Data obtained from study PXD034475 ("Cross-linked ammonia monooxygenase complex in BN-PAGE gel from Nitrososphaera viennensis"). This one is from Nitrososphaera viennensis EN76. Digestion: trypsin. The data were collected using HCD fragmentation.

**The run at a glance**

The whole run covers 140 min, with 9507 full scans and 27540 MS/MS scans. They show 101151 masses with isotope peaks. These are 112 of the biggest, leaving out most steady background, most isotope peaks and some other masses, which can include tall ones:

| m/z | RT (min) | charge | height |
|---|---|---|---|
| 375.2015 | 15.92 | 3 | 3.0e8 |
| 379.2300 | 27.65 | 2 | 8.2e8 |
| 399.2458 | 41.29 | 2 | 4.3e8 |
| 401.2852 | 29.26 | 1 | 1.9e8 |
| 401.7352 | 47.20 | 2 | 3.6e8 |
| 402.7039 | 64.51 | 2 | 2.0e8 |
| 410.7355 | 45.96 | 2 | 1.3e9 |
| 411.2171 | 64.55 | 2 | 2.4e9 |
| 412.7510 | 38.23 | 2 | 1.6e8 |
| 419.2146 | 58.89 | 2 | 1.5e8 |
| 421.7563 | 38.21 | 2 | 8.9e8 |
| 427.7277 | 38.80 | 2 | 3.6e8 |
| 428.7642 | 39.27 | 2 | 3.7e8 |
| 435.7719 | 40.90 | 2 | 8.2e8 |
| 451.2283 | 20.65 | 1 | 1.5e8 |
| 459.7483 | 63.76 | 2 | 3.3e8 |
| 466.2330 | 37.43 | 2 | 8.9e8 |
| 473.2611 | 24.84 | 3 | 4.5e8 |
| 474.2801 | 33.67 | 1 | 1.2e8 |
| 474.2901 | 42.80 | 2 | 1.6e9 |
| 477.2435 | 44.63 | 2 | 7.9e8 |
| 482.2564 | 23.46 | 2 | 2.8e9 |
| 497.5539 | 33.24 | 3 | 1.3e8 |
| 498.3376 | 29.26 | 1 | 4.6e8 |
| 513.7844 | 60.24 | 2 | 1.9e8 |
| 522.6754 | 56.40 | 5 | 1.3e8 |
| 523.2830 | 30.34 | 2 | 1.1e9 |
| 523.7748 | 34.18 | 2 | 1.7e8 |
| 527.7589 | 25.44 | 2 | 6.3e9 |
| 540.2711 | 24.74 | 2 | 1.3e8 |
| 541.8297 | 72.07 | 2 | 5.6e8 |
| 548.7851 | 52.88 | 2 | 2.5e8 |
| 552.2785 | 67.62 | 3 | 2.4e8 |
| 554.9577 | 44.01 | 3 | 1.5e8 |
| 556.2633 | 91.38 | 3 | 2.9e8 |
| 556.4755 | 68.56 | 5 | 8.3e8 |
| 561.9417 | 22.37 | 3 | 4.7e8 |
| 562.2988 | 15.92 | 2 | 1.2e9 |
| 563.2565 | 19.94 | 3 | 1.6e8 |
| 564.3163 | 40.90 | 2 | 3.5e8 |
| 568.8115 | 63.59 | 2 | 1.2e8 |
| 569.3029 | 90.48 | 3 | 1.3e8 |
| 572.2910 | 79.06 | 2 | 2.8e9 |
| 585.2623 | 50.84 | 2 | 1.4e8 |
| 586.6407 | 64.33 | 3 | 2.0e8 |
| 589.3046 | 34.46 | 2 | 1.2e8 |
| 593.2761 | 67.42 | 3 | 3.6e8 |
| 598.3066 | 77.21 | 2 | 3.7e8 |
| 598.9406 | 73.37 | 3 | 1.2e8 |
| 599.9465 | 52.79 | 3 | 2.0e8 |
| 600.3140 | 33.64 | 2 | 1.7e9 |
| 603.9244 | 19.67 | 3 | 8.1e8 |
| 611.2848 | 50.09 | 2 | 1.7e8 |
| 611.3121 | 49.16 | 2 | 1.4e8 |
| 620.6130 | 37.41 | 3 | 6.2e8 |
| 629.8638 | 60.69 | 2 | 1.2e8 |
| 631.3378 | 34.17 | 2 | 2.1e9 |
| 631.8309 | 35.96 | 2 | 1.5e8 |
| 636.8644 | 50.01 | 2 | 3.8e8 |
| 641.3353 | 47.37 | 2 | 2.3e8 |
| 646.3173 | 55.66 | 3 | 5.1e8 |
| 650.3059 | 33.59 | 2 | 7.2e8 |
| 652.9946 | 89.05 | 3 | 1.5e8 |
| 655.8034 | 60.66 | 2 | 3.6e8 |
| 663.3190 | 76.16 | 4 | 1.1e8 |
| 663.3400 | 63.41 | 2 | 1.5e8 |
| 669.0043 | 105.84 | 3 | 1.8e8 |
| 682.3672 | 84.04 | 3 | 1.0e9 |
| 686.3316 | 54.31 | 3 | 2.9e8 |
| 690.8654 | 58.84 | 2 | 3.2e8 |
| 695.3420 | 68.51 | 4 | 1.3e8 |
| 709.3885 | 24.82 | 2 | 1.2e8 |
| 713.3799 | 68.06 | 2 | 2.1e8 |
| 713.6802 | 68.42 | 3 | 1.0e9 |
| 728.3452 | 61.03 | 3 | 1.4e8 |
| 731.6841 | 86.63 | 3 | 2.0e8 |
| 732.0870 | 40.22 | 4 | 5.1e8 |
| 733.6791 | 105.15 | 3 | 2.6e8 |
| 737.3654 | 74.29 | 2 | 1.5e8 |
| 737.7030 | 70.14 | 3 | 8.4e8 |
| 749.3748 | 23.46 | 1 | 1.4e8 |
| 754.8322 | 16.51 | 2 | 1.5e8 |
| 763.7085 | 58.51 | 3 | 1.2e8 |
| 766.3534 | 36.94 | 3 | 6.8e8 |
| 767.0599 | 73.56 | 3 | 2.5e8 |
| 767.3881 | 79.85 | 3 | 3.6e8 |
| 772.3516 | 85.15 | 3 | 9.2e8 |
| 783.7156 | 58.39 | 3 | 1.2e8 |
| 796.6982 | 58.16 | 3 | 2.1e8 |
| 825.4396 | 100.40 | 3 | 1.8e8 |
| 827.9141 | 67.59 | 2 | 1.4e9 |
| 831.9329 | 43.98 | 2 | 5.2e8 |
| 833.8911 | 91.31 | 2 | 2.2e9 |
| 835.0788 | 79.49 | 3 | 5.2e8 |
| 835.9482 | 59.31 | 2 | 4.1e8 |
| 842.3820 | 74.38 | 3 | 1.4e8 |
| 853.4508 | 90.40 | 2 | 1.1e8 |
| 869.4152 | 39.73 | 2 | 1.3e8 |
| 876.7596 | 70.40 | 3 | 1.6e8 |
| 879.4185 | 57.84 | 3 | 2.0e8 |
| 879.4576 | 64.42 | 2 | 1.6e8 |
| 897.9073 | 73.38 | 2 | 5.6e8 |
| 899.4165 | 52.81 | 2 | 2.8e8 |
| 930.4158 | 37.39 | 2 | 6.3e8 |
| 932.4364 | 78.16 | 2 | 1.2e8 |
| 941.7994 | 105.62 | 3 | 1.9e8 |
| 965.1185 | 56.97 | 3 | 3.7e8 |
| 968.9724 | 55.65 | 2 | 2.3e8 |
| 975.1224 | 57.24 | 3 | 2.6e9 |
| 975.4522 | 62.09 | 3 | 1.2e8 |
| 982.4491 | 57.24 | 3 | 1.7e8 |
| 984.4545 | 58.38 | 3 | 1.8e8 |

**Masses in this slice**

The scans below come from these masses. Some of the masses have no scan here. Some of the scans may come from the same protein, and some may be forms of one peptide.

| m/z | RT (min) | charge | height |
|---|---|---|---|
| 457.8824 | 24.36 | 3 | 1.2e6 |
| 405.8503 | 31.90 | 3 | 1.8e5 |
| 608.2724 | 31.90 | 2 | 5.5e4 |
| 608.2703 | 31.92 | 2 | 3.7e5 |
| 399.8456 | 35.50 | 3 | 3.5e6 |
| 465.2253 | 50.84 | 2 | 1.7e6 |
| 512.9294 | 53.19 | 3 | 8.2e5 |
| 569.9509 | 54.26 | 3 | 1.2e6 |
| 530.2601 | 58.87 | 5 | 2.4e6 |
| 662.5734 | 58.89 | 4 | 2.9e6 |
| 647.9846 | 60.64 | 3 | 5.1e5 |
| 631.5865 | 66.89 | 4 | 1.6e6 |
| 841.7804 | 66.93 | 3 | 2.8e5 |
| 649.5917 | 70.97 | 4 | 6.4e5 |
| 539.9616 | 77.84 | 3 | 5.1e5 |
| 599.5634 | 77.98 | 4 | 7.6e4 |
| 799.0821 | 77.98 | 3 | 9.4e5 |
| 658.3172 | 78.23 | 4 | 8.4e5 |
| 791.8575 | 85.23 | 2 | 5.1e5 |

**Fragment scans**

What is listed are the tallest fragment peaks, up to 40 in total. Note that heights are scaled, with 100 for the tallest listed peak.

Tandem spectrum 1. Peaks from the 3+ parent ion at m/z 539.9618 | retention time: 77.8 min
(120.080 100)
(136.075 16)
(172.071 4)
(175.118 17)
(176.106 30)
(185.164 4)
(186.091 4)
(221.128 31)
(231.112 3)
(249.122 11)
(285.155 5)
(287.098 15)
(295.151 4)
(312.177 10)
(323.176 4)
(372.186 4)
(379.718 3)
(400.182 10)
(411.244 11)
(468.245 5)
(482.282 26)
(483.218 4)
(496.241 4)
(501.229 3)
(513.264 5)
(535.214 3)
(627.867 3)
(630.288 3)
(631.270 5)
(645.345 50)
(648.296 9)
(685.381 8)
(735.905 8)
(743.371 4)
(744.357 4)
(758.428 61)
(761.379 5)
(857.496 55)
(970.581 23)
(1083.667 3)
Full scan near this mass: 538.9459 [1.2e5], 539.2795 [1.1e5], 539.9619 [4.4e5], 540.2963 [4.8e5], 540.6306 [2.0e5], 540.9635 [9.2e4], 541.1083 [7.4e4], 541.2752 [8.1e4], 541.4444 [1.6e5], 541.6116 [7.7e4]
Possible identities:
1) FTDGNLLVLYAVHR, almost certain
Protein: DUF218 domain-containing protein (NVIE_013080, A0A060HJ41)
Assignments:
(120.080 100) Imm-F
(136.075 16) Imm-Y
(172.071 4) internal-GN
(175.118 17) y1
(176.106 30) ?
(185.164 4) ?
(186.091 4) ?
(221.128 31) a2
(231.112 3) b2-H2O
(249.122 11) b2
(285.155 5) internal-GNL
(287.098 15) internal-DGN
(295.151 4) y2-NH3
(312.177 10) y2
(323.176 4) y5++
(372.186 4) ?
(379.718 3) y6++
(400.182 10) internal-DGNL
(411.244 11) y3
(468.245 5) ?
(482.282 26) y4
(483.218 4) ?
(496.241 4) ?
(501.229 3) ?
(513.264 5) ?
(535.214 3) b5
(627.867 3) y11++
(630.288 3) b6-H2O
(631.270 5) b6-NH3
(645.345 50) y5
(648.296 9) b6
(685.381 8) y12++
(735.905 8) y13++
(743.371 4) b7-H2O
(744.357 4) b7-NH3
(758.428 61) y6
(761.379 5) b7
(857.496 55) y7
(970.581 23) y8
(1083.667 3) y9

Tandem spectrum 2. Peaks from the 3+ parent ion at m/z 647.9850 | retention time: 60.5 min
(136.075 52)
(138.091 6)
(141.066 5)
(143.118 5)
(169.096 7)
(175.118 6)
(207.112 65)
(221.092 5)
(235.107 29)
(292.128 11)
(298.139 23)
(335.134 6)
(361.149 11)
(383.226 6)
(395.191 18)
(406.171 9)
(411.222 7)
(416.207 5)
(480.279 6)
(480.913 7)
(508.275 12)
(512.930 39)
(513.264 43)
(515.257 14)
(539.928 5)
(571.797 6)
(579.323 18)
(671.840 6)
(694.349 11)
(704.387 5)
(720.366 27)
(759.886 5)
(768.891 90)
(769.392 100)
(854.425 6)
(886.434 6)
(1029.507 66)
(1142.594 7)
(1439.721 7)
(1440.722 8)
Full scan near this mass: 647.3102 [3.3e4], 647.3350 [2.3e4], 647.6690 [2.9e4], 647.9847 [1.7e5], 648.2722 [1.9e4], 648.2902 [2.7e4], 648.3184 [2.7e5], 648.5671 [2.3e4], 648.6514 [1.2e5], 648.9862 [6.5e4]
Possible identities:
1) AYGNPPAEIPTHDFGSLR, almost certain
Protein: Uncharacterized protein (NVIE_013950, A0A060HK17)
Assignments:
(136.075 52) Imm-Y
(138.091 6) ?
(141.066 5) ?
(143.118 5) ?
(169.096 7) internal-PA
(175.118 6) y1
(207.112 65) a2
(221.092 5) internal-YG
(235.107 29) b2
(292.128 11) b3
(298.139 23) internal-PAE
(335.134 6) internal-YGN
(361.149 11) ?
(383.226 6) ?
(395.191 18) internal-PPAE
(406.171 9) b4
(411.222 7) internal-PAEI
(416.207 5) y7++
(480.279 6) ?
(480.913 7) ?
(508.275 12) internal-PPAEI
(512.930 39) ?
(513.264 43) ?
(515.257 14) y9++
(539.928 5) ?
(571.797 6) y10++
(579.323 18) y5
(671.840 6) y12++
(694.349 11) y6
(704.387 5) ?
(720.366 27) y13++
(759.886 5) y14-H2O++
(768.891 90) y14++
(769.392 100) y14++ M+1
(854.425 6) y16++
(886.434 6) ?
(1029.507 66) y9
(1142.594 7) y10
(1439.721 7) y13
(1440.722 8) y13 M+1

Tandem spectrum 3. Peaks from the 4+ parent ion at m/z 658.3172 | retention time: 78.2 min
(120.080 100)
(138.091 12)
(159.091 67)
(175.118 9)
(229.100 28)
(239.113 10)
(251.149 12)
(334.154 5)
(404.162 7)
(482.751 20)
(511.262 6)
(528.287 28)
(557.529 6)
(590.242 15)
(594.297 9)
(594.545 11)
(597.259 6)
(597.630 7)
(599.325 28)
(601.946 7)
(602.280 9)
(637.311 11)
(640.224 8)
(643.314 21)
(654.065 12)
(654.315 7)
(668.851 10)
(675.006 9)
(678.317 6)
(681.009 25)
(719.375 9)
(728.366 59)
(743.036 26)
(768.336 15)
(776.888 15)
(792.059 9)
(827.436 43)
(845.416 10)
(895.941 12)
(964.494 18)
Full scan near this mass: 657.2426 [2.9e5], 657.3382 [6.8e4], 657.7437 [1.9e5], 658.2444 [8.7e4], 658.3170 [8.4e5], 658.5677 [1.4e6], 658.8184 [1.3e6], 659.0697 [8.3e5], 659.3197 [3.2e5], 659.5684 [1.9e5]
Possible identities:
1) C[+39.9949]LFWLHTHDTTGTIHVEAPQQR, more likely than not
Protein: Uncharacterized protein (NVIE_013950, A0A060HK17), if the peptide is right
Assignments:
(120.080 100) Imm-F
(138.091 12) ?
(159.091 67) Imm-W
(175.118 9) y1
(229.100 28) a2
(239.113 10) internal-HT
(251.149 12) internal-LH
(334.154 5) internal-FW
(404.162 7) b3
(482.751 20) y8++
(511.262 6) y4-NH3
(528.287 28) y4
(557.529 6) y19++++
(590.242 15) b4
(594.297 9) y20++++
(594.545 11) y20++++ M+1
(597.259 6) b9++
(597.630 7) y16+++
(599.325 28) y5
(601.946 7) b15+++
(602.280 9) b15+++ M+1
(637.311 11) ?
(640.224 8) ?
(643.314 21) y17+++
(654.065 12) precursor-NH3++++
(654.315 7) precursor-NH3++++ M+1
(668.851 10) y12++
(675.006 9) ?
(678.317 6) ?
(681.009 25) y18+++
(719.375 9) y13++
(728.366 59) y6
(743.036 26) y19+++
(768.336 15) b13-H2O++
(776.888 15) y14++
(792.059 9) y20+++
(827.436 43) y7
(845.416 10) y15++
(895.941 12) y16++
(964.494 18) y8

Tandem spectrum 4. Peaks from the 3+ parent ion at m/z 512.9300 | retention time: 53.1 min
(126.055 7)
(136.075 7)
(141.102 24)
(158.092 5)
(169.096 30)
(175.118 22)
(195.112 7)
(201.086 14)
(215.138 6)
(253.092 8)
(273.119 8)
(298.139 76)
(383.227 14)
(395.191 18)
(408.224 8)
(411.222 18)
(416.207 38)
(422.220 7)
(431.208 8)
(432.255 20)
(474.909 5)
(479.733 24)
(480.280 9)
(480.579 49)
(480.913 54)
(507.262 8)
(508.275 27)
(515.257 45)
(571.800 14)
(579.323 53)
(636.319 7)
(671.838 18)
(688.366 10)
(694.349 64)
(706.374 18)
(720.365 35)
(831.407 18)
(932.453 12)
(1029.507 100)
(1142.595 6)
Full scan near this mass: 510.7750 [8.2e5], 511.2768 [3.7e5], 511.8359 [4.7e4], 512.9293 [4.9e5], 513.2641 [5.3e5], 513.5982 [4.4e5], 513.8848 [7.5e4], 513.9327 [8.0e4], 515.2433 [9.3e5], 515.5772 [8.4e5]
Relative to scan 2, the neutral mass is about 405.17 Da lighter. The peaks in common include that scan's y6, y7++, y9, y9++, y10, y10++, y12++ and y13++.
Possible identities:
1) PPAEIPTHDFGSLR, almost certain
Protein: Uncharacterized protein (NVIE_013950, A0A060HK17)
Assignments:
(126.055 7) ?
(136.075 7) ?
(141.102 24) internal-PA-CO
(158.092 5) y1-NH3
(169.096 30) internal-PA
(175.118 22) y1
(195.112 7) b2
(201.086 14) internal-AE
(215.138 6) ?
(253.092 8) internal-HD
(273.119 8) ?
(298.139 76) internal-PAE
(383.227 14) ?
(395.191 18) b4
(408.224 8) ?
(411.222 18) internal-PAEI
(416.207 38) y7++
(422.220 7) b8++
(431.208 8) ?
(432.255 20) y4
(474.909 5) ?
(479.733 24) b9++
(480.280 9) a5
(480.579 49) y13+++
(480.913 54) y13+++ M+1
(507.262 8) ?
(508.275 27) b5
(515.257 45) y9++
(571.800 14) y10++
(579.323 53) y5
(636.319 7) y11++
(671.838 18) y12++
(688.366 10) b7-H2O
(694.349 64) y6
(706.374 18) b7
(720.365 35) y13++
(831.407 18) y7
(932.453 12) y8
(1029.507 100) y9
(1142.595 6) y10

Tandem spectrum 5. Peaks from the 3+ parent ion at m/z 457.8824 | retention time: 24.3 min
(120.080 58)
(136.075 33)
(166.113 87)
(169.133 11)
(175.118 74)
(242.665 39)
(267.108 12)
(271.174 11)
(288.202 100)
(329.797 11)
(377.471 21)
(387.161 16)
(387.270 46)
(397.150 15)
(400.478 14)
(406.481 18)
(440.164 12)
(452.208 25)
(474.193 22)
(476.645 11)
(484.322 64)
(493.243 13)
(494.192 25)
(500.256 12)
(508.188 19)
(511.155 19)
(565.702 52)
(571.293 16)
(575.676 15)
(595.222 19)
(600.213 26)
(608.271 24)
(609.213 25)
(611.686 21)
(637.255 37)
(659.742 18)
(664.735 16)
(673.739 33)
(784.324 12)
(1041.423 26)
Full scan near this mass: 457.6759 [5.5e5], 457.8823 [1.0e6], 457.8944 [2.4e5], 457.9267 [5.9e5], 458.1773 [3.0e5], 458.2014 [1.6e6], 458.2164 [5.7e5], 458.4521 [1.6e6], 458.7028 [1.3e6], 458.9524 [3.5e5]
Possible identities:
1) RDDSYFAADRR, almost certain
Protein: Uncharacterized protein (NVIE_013950, A0A060HK17)
Assignments:
(120.080 58) Imm-F
(136.075 33) Imm-Y
(166.113 87) y2++
(169.133 11) ?
(175.118 74) y1
(242.665 39) ?
(267.108 12) ?
(271.174 11) ?
(288.202 100) ?
(329.797 11) ?
(377.471 21) ?
(387.161 16) b3
(387.270 46) ?
(397.150 15) ?
(400.478 14) ?
(406.481 18) ?
(440.164 12) ?
(452.208 25) precursor-NH3+++
(474.193 22) b4
(476.645 11) ?
(484.322 64) ?
(493.243 13) y8++
(494.192 25) ?
(500.256 12) y4-NH3
(508.188 19) ?
(511.155 19) ?
(565.702 52) ?
(571.293 16) y5-NH3
(575.676 15) ?
(595.222 19) ?
(600.213 26) ?
(608.271 24) y10++
(609.213 25) ?
(611.686 21) ?
(637.255 37) b5
(659.742 18) ?
(664.735 16) ?
(673.739 33) ?
(784.324 12) b6
(1041.423 26) b9

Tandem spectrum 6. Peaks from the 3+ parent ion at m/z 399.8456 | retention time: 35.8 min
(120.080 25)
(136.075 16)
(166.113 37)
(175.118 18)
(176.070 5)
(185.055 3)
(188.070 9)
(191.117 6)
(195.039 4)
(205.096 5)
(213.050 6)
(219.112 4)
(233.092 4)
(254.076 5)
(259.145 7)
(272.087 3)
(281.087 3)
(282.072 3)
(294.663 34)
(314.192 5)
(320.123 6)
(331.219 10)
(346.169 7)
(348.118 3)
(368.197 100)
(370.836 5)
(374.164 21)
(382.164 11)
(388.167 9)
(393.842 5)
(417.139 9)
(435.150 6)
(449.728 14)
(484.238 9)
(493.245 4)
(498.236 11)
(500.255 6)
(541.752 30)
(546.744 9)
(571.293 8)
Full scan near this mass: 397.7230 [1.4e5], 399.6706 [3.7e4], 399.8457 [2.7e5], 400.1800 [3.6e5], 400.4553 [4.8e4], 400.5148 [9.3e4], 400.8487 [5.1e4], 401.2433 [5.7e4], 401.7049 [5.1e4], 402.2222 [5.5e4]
Against scan 5, the neutral mass is about 174.11 Da lighter. Shared peaks include scan 5's y1, y2++ and y8++. Shifted by that mass: that scan's b3 to 213.050 (b2 here).
Possible identities:
1) DD[-18.0106]SYFAADRR, more likely than not
2) DDS[-18.0106]YFAADRR, less likely
Protein: Uncharacterized protein (NVIE_013950, A0A060HK17)
Assignments (first sequence):
(120.080 25) Imm-F
(136.075 16) Imm-Y
(166.113 37) y2++
(175.118 18) y1
(176.070 5) ?
(185.055 3) a2
(188.070 9) ?
(191.117 6) internal-FA-CO
(195.039 4) b2-H2O
(205.096 5) ?
(213.050 6) b2
(219.112 4) internal-FA
(233.092 4) ?
(254.076 5) ?
(259.145 7) y4++
(272.087 3) a3
(281.087 3) ?
(282.072 3) b3-H2O
(294.663 34) y5++
(314.192 5) y2-NH3
(320.123 6) ?
(331.219 10) y2
(346.169 7) ?
(348.118 3) internal-D[-18.0106]SY
(368.197 100) y6++
(370.836 5) ?
(374.164 21) ?
(382.164 11) ?
(388.167 9) ?
(393.842 5) precursor-H2O+++
(417.139 9) ?
(435.150 6) ?
(449.728 14) y7++
(484.238 9) y8-H2O++
(493.245 4) y8++
(498.236 11) ?
(500.255 6) y4-NH3
(541.752 30) y9++
(546.744 9) ?
(571.293 8) y5-NH3

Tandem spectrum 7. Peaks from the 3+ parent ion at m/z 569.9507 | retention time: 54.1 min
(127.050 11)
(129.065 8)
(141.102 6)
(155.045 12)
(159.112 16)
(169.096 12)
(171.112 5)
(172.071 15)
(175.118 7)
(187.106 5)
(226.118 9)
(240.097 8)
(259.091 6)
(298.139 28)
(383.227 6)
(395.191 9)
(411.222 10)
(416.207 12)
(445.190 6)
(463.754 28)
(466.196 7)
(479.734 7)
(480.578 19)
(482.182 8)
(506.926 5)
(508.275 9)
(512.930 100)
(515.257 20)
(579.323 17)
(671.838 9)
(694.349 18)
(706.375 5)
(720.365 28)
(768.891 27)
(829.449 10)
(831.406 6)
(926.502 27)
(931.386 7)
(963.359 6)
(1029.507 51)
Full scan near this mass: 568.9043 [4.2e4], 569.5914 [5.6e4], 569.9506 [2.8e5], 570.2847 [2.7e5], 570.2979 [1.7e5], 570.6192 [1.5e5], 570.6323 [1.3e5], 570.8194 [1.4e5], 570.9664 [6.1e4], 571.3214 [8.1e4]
Against scan 4, this peptide measures about 171.06 Da heavier. Shared peaks include scan 4's y6, y7, y7++, y9, y9++, y12++, y13++ and y13+++.
Possible identities:
1) GNPPAEIPTHDFGSLR, almost certain
Protein: Uncharacterized protein (NVIE_013950, A0A060HK17)
Assignments:
(127.050 11) ?
(129.065 8) ?
(141.102 6) ?
(155.045 12) b2-NH3
(159.112 16) ?
(169.096 12) ?
(171.112 5) ?
(172.071 15) b2
(175.118 7) y1
(187.106 5) ?
(226.118 9) ?
(240.097 8) ?
(259.091 6) ?
(298.139 28) internal-PAE
(383.227 6) ?
(395.191 9) internal-PPAE
(411.222 10) internal-PAEI
(416.207 12) y7++
(445.190 6) ?
(463.754 28) ?
(466.196 7) ?
(479.734 7) ?
(480.578 19) y13+++
(482.182 8) ?
(506.926 5) ?
(508.275 9) internal-PPAEI
(512.930 100) y14+++
(515.257 20) y9++
(579.323 17) y5
(671.838 9) y12++
(694.349 18) y6
(706.375 5) ?
(720.365 28) y13++
(768.891 27) y14++
(829.449 10) ?
(831.406 6) y7
(926.502 27) ?
(931.386 7) ?
(963.359 6) ?
(1029.507 51) y9

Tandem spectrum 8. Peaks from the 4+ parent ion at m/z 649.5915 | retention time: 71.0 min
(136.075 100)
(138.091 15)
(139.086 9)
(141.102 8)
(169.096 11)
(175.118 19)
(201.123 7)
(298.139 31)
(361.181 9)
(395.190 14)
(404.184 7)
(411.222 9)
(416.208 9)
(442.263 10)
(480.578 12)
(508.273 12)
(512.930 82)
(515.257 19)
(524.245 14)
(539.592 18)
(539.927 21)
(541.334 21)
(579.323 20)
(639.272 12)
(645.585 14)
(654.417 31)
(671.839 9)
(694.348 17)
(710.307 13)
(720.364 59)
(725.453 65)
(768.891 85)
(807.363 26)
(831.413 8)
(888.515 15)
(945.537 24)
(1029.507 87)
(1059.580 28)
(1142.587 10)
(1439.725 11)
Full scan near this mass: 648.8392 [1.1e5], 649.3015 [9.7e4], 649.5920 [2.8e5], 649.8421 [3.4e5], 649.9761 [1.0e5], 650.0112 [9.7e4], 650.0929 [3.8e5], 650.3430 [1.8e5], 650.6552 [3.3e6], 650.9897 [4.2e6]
Possible identities:
1) K[+72.0211]QIVLAYGNPPAEIPTHDFGSLR, less likely
Protein: Uncharacterized protein (NVIE_013950, A0A060HK17), if the peptide is right
Assignments:
(136.075 100) Imm-Y
(138.091 15) ?
(139.086 9) ?
(141.102 8) internal-PA-CO
(169.096 11) internal-PA
(175.118 19) y1
(201.123 7) internal-SL
(298.139 31) internal-PAE
(361.181 9) ?
(395.190 14) internal-PPAE
(404.184 7) ?
(411.222 9) internal-PAEI
(416.208 9) y7++
(442.263 10) b3
(480.578 12) y13+++
(508.273 12) internal-PPAEI
(512.930 82) y14+++
(515.257 19) y9++
(524.245 14) ?
(539.592 18) ?
(539.927 21) ?
(541.334 21) b4
(579.323 20) y5
(639.272 12) ?
(645.585 14) ?
(654.417 31) b5
(671.839 9) y12++
(694.348 17) y6
(710.307 13) ?
(720.364 59) y13++
(725.453 65) b6
(768.891 85) y14++
(807.363 26) ?
(831.413 8) y7
(888.515 15) b7
(945.537 24) b8
(1029.507 87) y9
(1059.580 28) b9
(1142.587 10) y10
(1439.725 11) y13

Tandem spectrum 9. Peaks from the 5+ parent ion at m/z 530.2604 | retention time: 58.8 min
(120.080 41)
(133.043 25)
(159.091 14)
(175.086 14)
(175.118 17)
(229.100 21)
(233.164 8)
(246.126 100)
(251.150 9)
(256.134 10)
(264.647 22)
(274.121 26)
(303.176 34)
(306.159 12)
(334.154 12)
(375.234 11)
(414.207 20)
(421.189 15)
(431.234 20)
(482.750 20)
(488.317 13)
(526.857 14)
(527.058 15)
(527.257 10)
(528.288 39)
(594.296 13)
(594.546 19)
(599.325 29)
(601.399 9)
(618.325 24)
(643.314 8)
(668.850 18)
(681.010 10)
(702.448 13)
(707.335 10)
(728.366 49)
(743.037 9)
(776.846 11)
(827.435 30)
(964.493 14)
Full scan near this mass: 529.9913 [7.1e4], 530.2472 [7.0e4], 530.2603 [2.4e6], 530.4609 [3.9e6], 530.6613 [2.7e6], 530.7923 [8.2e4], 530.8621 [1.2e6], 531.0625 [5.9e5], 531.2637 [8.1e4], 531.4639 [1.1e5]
Possible identities:
1) C[+57.0215]LFWLHTHDTTGTIHVEAPQQR, almost certain
Protein: Uncharacterized protein (NVIE_013950, A0A060HK17)
Assignments:
(120.080 41) Imm-F
(133.043 25) a1
(159.091 14) Imm-W
(175.086 14) ?
(175.118 17) y1
(229.100 21) ?
(233.164 8) ?
(246.126 100) a2
(251.150 9) internal-LH
(256.134 10) y4-NH3++
(264.647 22) y4++
(274.121 26) b2
(303.176 34) y2
(306.159 12) internal-FW-CO
(334.154 12) internal-FW
(375.234 11) ?
(414.207 20) y3-NH3
(421.189 15) b3
(431.234 20) y3
(482.750 20) y8++
(488.317 13) ?
(526.857 14) precursor-NH3^5
(527.058 15) precursor-NH3^5 M+1
(527.257 10) precursor-NH3^5 M+2
(528.288 39) y4
(594.296 13) ?
(594.546 19) ?
(599.325 29) y5
(601.399 9) ?
(618.325 24) y11++
(643.314 8) y17+++
(668.850 18) y12++
(681.010 10) y18+++
(702.448 13) ?
(707.335 10) b18+++
(728.366 49) y6
(743.037 9) y19+++
(776.846 11) b13-H2O++
(827.435 30) y7
(964.493 14) y8

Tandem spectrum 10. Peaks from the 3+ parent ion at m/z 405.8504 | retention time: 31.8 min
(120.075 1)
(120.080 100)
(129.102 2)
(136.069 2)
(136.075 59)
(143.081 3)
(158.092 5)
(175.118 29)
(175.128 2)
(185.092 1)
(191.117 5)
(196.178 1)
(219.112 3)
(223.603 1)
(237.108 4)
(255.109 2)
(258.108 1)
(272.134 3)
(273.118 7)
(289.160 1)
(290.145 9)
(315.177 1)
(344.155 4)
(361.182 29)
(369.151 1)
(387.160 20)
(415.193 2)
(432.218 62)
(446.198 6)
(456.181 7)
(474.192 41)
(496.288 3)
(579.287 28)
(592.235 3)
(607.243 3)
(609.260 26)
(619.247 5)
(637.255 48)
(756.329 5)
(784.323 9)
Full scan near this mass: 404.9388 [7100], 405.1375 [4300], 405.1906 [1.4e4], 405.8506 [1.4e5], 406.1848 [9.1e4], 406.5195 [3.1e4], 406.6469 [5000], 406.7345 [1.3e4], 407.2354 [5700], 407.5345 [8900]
Against scan 5, this peptide measures about 156.10 Da lighter. Shared peaks include scan 5's b3, b4, b5, b6 and y1. Moved by the same mass, divided by the ion's charge: that scan's y8++ to 415.193 (y7++ here).
Possible identities:
1) RDDSYFAADR, almost certain
Protein: Uncharacterized protein (NVIE_013950, A0A060HK17)
Assignments:
(120.075 1) ?
(120.080 100) Imm-F
(129.102 2) ?
(136.069 2) ?
(136.075 59) Imm-Y
(143.081 3) internal-AA
(158.092 5) y1-NH3
(175.118 29) y1
(175.128 2) ?
(185.092 1) ?
(191.117 5) internal-FA-CO
(196.178 1) ?
(219.112 3) internal-FA
(223.603 1) ?
(237.108 4) ?
(255.109 2) b2-NH3
(258.108 1) internal-AAD
(272.134 3) b2
(273.118 7) y2-NH3
(289.160 1) ?
(290.145 9) y2
(315.177 1) ?
(344.155 4) y3-NH3
(361.182 29) y3
(369.151 1) b3-H2O
(387.160 20) b3
(415.193 2) y7++
(432.218 62) y4
(446.198 6) a4
(456.181 7) b4-H2O
(474.192 41) b4
(496.288 3) ?
(579.287 28) y5
(592.235 3) ?
(607.243 3) ?
(609.260 26) a5
(619.247 5) b5-H2O
(637.255 48) b5
(756.329 5) a6
(784.323 9) b6

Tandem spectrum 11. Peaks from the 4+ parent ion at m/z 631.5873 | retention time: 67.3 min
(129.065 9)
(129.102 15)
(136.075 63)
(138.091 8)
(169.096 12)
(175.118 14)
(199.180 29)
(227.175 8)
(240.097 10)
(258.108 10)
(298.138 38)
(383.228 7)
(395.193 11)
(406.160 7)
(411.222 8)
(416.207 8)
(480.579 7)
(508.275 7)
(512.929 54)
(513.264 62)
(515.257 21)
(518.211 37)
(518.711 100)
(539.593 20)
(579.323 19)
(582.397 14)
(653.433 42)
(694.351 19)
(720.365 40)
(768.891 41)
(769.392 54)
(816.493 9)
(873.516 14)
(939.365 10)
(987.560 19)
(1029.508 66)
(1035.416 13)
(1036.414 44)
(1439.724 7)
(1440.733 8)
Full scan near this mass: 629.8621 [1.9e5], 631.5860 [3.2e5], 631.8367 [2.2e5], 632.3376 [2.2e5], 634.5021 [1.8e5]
Compared with scan 2, the neutral mass is about 581.39 Da heavier. The peaks in common include scan 2's y5, y6, y7++, y9, y9++, y13, y13++ and y14++. Shifted by that mass: that scan's b2 to 816.493 (b7 here), b3 to 873.516 (b8 here), b4 to 987.560 (b9 here).
Possible identities:
1) KQIVLAYGNPPAEIPTHDFGSLR, almost certain
Protein: Uncharacterized protein (NVIE_013950, A0A060HK17)
Assignments:
(129.065 9) ?
(129.102 15) ?
(136.075 63) Imm-Y
(138.091 8) ?
(169.096 12) internal-PA
(175.118 14) y1
(199.180 29) ?
(227.175 8) ?
(240.097 10) ?
(258.108 10) ?
(298.138 38) internal-PAE
(383.228 7) ?
(395.193 11) internal-PPAE
(406.160 7) ?
(411.222 8) internal-PAEI
(416.207 8) y7++
(480.579 7) y13+++
(508.275 7) internal-PPAEI
(512.929 54) y14+++
(513.264 62) y14+++ M+1
(515.257 21) y9++
(518.211 37) ?
(518.711 100) ?
(539.593 20) ?
(579.323 19) y5
(582.397 14) b5
(653.433 42) b6
(694.351 19) y6
(720.365 40) y13++
(768.891 41) y14++
(769.392 54) y14++ M+1
(816.493 9) b7
(873.516 14) b8
(939.365 10) ?
(987.560 19) b9
(1029.508 66) y9
(1035.416 13) ?
(1036.414 44) ?
(1439.724 7) y13
(1440.733 8) y13 M+1

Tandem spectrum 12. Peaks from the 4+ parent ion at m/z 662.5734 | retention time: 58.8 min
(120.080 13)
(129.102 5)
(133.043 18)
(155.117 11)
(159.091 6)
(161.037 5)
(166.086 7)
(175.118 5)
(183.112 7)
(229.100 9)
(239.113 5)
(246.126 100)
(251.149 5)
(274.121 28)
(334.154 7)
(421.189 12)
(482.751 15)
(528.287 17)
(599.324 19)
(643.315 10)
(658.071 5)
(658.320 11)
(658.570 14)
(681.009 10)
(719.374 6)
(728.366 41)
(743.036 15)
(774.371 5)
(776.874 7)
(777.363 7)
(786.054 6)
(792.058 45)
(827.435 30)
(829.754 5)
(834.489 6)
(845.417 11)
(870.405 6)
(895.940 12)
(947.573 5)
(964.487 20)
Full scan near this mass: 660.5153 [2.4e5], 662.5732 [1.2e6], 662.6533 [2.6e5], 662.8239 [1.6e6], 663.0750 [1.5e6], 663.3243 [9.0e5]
Same neutral mass as scan 9, in a different charge state and at about the same time. Shared peaks include scan 9's y5, y6, y7, y8, y8++, y17+++, y18+++ and y19+++.
Possible identities:
1) C[+57.0215]LFWLHTHDTTGTIHVEAPQQR, almost certain
Protein: Uncharacterized protein (NVIE_013950, A0A060HK17)
Assignments:
(120.080 13) Imm-F
(129.102 5) ?
(133.043 18) a1
(155.117 11) ?
(159.091 6) Imm-W
(161.037 5) ?
(166.086 7) ?
(175.118 5) y1
(183.112 7) ?
(229.100 9) ?
(239.113 5) internal-HT
(246.126 100) a2
(251.149 5) internal-LH
(274.121 28) b2
(334.154 7) internal-FW
(421.189 12) b3
(482.751 15) y8++
(528.287 17) y4
(599.324 19) y5
(643.315 10) y17+++
(658.071 5) precursor-H2O++++
(658.320 11) precursor-NH3++++
(658.570 14) precursor-NH3++++ M+1
(681.009 10) y18+++
(719.374 6) y13++
(728.366 41) y6
(743.036 15) y19+++
(774.371 5) ?
(776.874 7) ?
(777.363 7) ?
(786.054 6) ?
(792.058 45) y20+++
(827.435 30) y7
(829.754 5) y21+++
(834.489 6) ?
(845.417 11) y15++
(870.405 6) ?
(895.940 12) y16++
(947.573 5) ?
(964.487 20) y8

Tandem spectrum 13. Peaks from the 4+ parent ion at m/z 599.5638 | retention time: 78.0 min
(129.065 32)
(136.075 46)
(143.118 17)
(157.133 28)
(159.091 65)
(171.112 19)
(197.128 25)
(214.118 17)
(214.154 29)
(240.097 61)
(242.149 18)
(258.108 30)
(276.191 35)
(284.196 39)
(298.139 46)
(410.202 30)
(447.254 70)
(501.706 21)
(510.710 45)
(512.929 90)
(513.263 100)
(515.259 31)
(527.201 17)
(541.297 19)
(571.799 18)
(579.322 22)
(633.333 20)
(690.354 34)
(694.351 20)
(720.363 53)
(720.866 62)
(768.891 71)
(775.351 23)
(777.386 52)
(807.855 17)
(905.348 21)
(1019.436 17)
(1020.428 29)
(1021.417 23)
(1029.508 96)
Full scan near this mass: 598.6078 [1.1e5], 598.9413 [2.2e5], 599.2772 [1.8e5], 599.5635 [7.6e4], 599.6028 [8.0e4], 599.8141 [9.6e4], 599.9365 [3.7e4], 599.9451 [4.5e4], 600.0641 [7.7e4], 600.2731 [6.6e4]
Relative to scan 11, this peptide measures about 128.09 Da lighter. The peaks in common include scan 11's y5, y6, y9, y9++, y13++, y14++ and y14+++.
Possible identities:
1) QIVLAYGNPPAEIPTHDFGSLR, highly likely
Protein: Uncharacterized protein (NVIE_013950, A0A060HK17)
Assignments:
(129.065 32) ?
(136.075 46) Imm-Y
(143.118 17) ?
(157.133 28) ?
(159.091 65) ?
(171.112 19) ?
(197.128 25) ?
(214.118 17) ?
(214.154 29) a2
(240.097 61) ?
(242.149 18) b2
(258.108 30) ?
(276.191 35) ?
(284.196 39) internal-VLA
(298.139 46) internal-PAE
(410.202 30) ?
(447.254 70) ?
(501.706 21) ?
(510.710 45) ?
(512.929 90) y14+++
(513.263 100) y14+++ M+1
(515.259 31) y9++
(527.201 17) ?
(541.297 19) ?
(571.799 18) y10++
(579.322 22) y5
(633.333 20) ?
(690.354 34) ?
(694.351 20) y6
(720.363 53) y13++
(720.866 62) y13++ M+1
(768.891 71) y14++
(775.351 23) ?
(777.386 52) ?
(807.855 17) ?
(905.348 21) ?
(1019.436 17) ?
(1020.428 29) ?
(1021.417 23) ?
(1029.508 96) y9

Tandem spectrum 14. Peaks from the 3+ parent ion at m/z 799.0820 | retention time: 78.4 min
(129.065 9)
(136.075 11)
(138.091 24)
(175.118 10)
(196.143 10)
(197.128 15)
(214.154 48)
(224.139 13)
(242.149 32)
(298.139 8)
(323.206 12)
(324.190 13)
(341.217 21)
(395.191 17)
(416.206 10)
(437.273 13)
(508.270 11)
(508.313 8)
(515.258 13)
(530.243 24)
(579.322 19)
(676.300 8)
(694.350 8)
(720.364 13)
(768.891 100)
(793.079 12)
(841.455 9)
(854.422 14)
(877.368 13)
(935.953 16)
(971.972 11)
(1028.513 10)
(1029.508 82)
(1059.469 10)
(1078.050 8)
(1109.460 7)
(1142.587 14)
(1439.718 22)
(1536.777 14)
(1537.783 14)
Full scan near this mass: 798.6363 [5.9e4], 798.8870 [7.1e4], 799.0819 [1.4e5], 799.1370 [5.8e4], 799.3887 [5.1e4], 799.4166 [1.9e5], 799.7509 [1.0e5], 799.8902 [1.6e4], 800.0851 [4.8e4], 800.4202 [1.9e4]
Same neutral mass as scan 13, in a different charge state and at about the same time. Shared peaks include that scan's b2, y5, y6, y9, y9++, y13++ and y14++.
Possible identities:
1) QIVLAYGNPPAEIPTHDFGSLR, almost certain
Protein: Uncharacterized protein (NVIE_013950, A0A060HK17)
Assignments:
(129.065 9) ?
(136.075 11) Imm-Y
(138.091 24) ?
(175.118 10) y1
(196.143 10) ?
(197.128 15) ?
(214.154 48) a2
(224.139 13) b2-H2O
(242.149 32) b2
(298.139 8) internal-PAE
(323.206 12) b3-H2O
(324.190 13) b3-NH3
(341.217 21) b3
(395.191 17) internal-PPAE
(416.206 10) y7++
(437.273 13) b4-NH3
(508.270 11) internal-PPAEI
(508.313 8) b5-NH3
(515.258 13) y9++
(530.243 24) ?
(579.322 19) y5
(676.300 8) ?
(694.350 8) y6
(720.364 13) y13++
(768.891 100) y14++
(793.079 12) precursor-H2O+++
(841.455 9) b8-H2O
(854.422 14) y16++
(877.368 13) ?
(935.953 16) y17++
(971.972 11) ?
(1028.513 10) ?
(1029.508 82) y9
(1059.469 10) ?
(1078.050 8) ?
(1109.460 7) ?
(1142.587 14) y10
(1439.718 22) y13
(1536.777 14) y14
(1537.783 14) y14 M+1

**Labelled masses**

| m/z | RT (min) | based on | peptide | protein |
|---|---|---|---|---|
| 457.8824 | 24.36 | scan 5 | RDDSYFAADRR | Uncharacterized protein (A0A060HK17) |
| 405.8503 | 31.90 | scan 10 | RDDSYFAADR | Uncharacterized protein (A0A060HK17) |
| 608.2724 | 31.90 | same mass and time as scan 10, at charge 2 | RDDSYFAADR | Uncharacterized protein (A0A060HK17) |
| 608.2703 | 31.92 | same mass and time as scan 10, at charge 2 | RDDSYFAADR | Uncharacterized protein (A0A060HK17) |
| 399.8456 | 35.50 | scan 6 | DD[-18.0106]SYFAADRR (site uncertain) | Uncharacterized protein (A0A060HK17) |
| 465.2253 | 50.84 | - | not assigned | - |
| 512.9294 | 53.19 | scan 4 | PPAEIPTHDFGSLR | Uncharacterized protein (A0A060HK17) |
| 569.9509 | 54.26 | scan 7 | GNPPAEIPTHDFGSLR | Uncharacterized protein (A0A060HK17) |
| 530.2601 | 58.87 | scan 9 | C[+57.0215]LFWLHTHDTTGTIHVEAPQQR | Uncharacterized protein (A0A060HK17) |
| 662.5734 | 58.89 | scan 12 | C[+57.0215]LFWLHTHDTTGTIHVEAPQQR | Uncharacterized protein (A0A060HK17) |
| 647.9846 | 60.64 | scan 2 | AYGNPPAEIPTHDFGSLR | Uncharacterized protein (A0A060HK17) |
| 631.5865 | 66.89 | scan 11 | KQIVLAYGNPPAEIPTHDFGSLR | Uncharacterized protein (A0A060HK17) |
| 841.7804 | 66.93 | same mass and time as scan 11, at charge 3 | KQIVLAYGNPPAEIPTHDFGSLR | Uncharacterized protein (A0A060HK17) |
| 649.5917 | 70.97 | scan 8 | K[+72.0211]QIVLAYGNPPAEIPTHDFGSLR (only a guess) | Uncharacterized protein (A0A060HK17), if the peptide is right |
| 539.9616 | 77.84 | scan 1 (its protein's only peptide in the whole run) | FTDGNLLVLYAVHR | DUF218 domain-containing protein (A0A060HJ41) (rests on one peptide) |
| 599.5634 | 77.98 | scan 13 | QIVLAYGNPPAEIPTHDFGSLR | Uncharacterized protein (A0A060HK17) |
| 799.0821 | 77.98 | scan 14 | QIVLAYGNPPAEIPTHDFGSLR | Uncharacterized protein (A0A060HK17) |
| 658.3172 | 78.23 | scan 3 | C[+39.9949]LFWLHTHDTTGTIHVEAPQQR (uncertain) | Uncharacterized protein (A0A060HK17), if the peptide is right |
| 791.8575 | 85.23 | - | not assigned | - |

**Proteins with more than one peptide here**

- Scans 2, 4, 5, 6, 7, 9, 10, 11, 12, 13 and 14: 9 peptides of Uncharacterized protein (NVIE_013950, A0A060HK17). These scans cover residues 8-18, 95-116 and 168-190 of its 190 residues. Scans 3 and 8 may belong here too.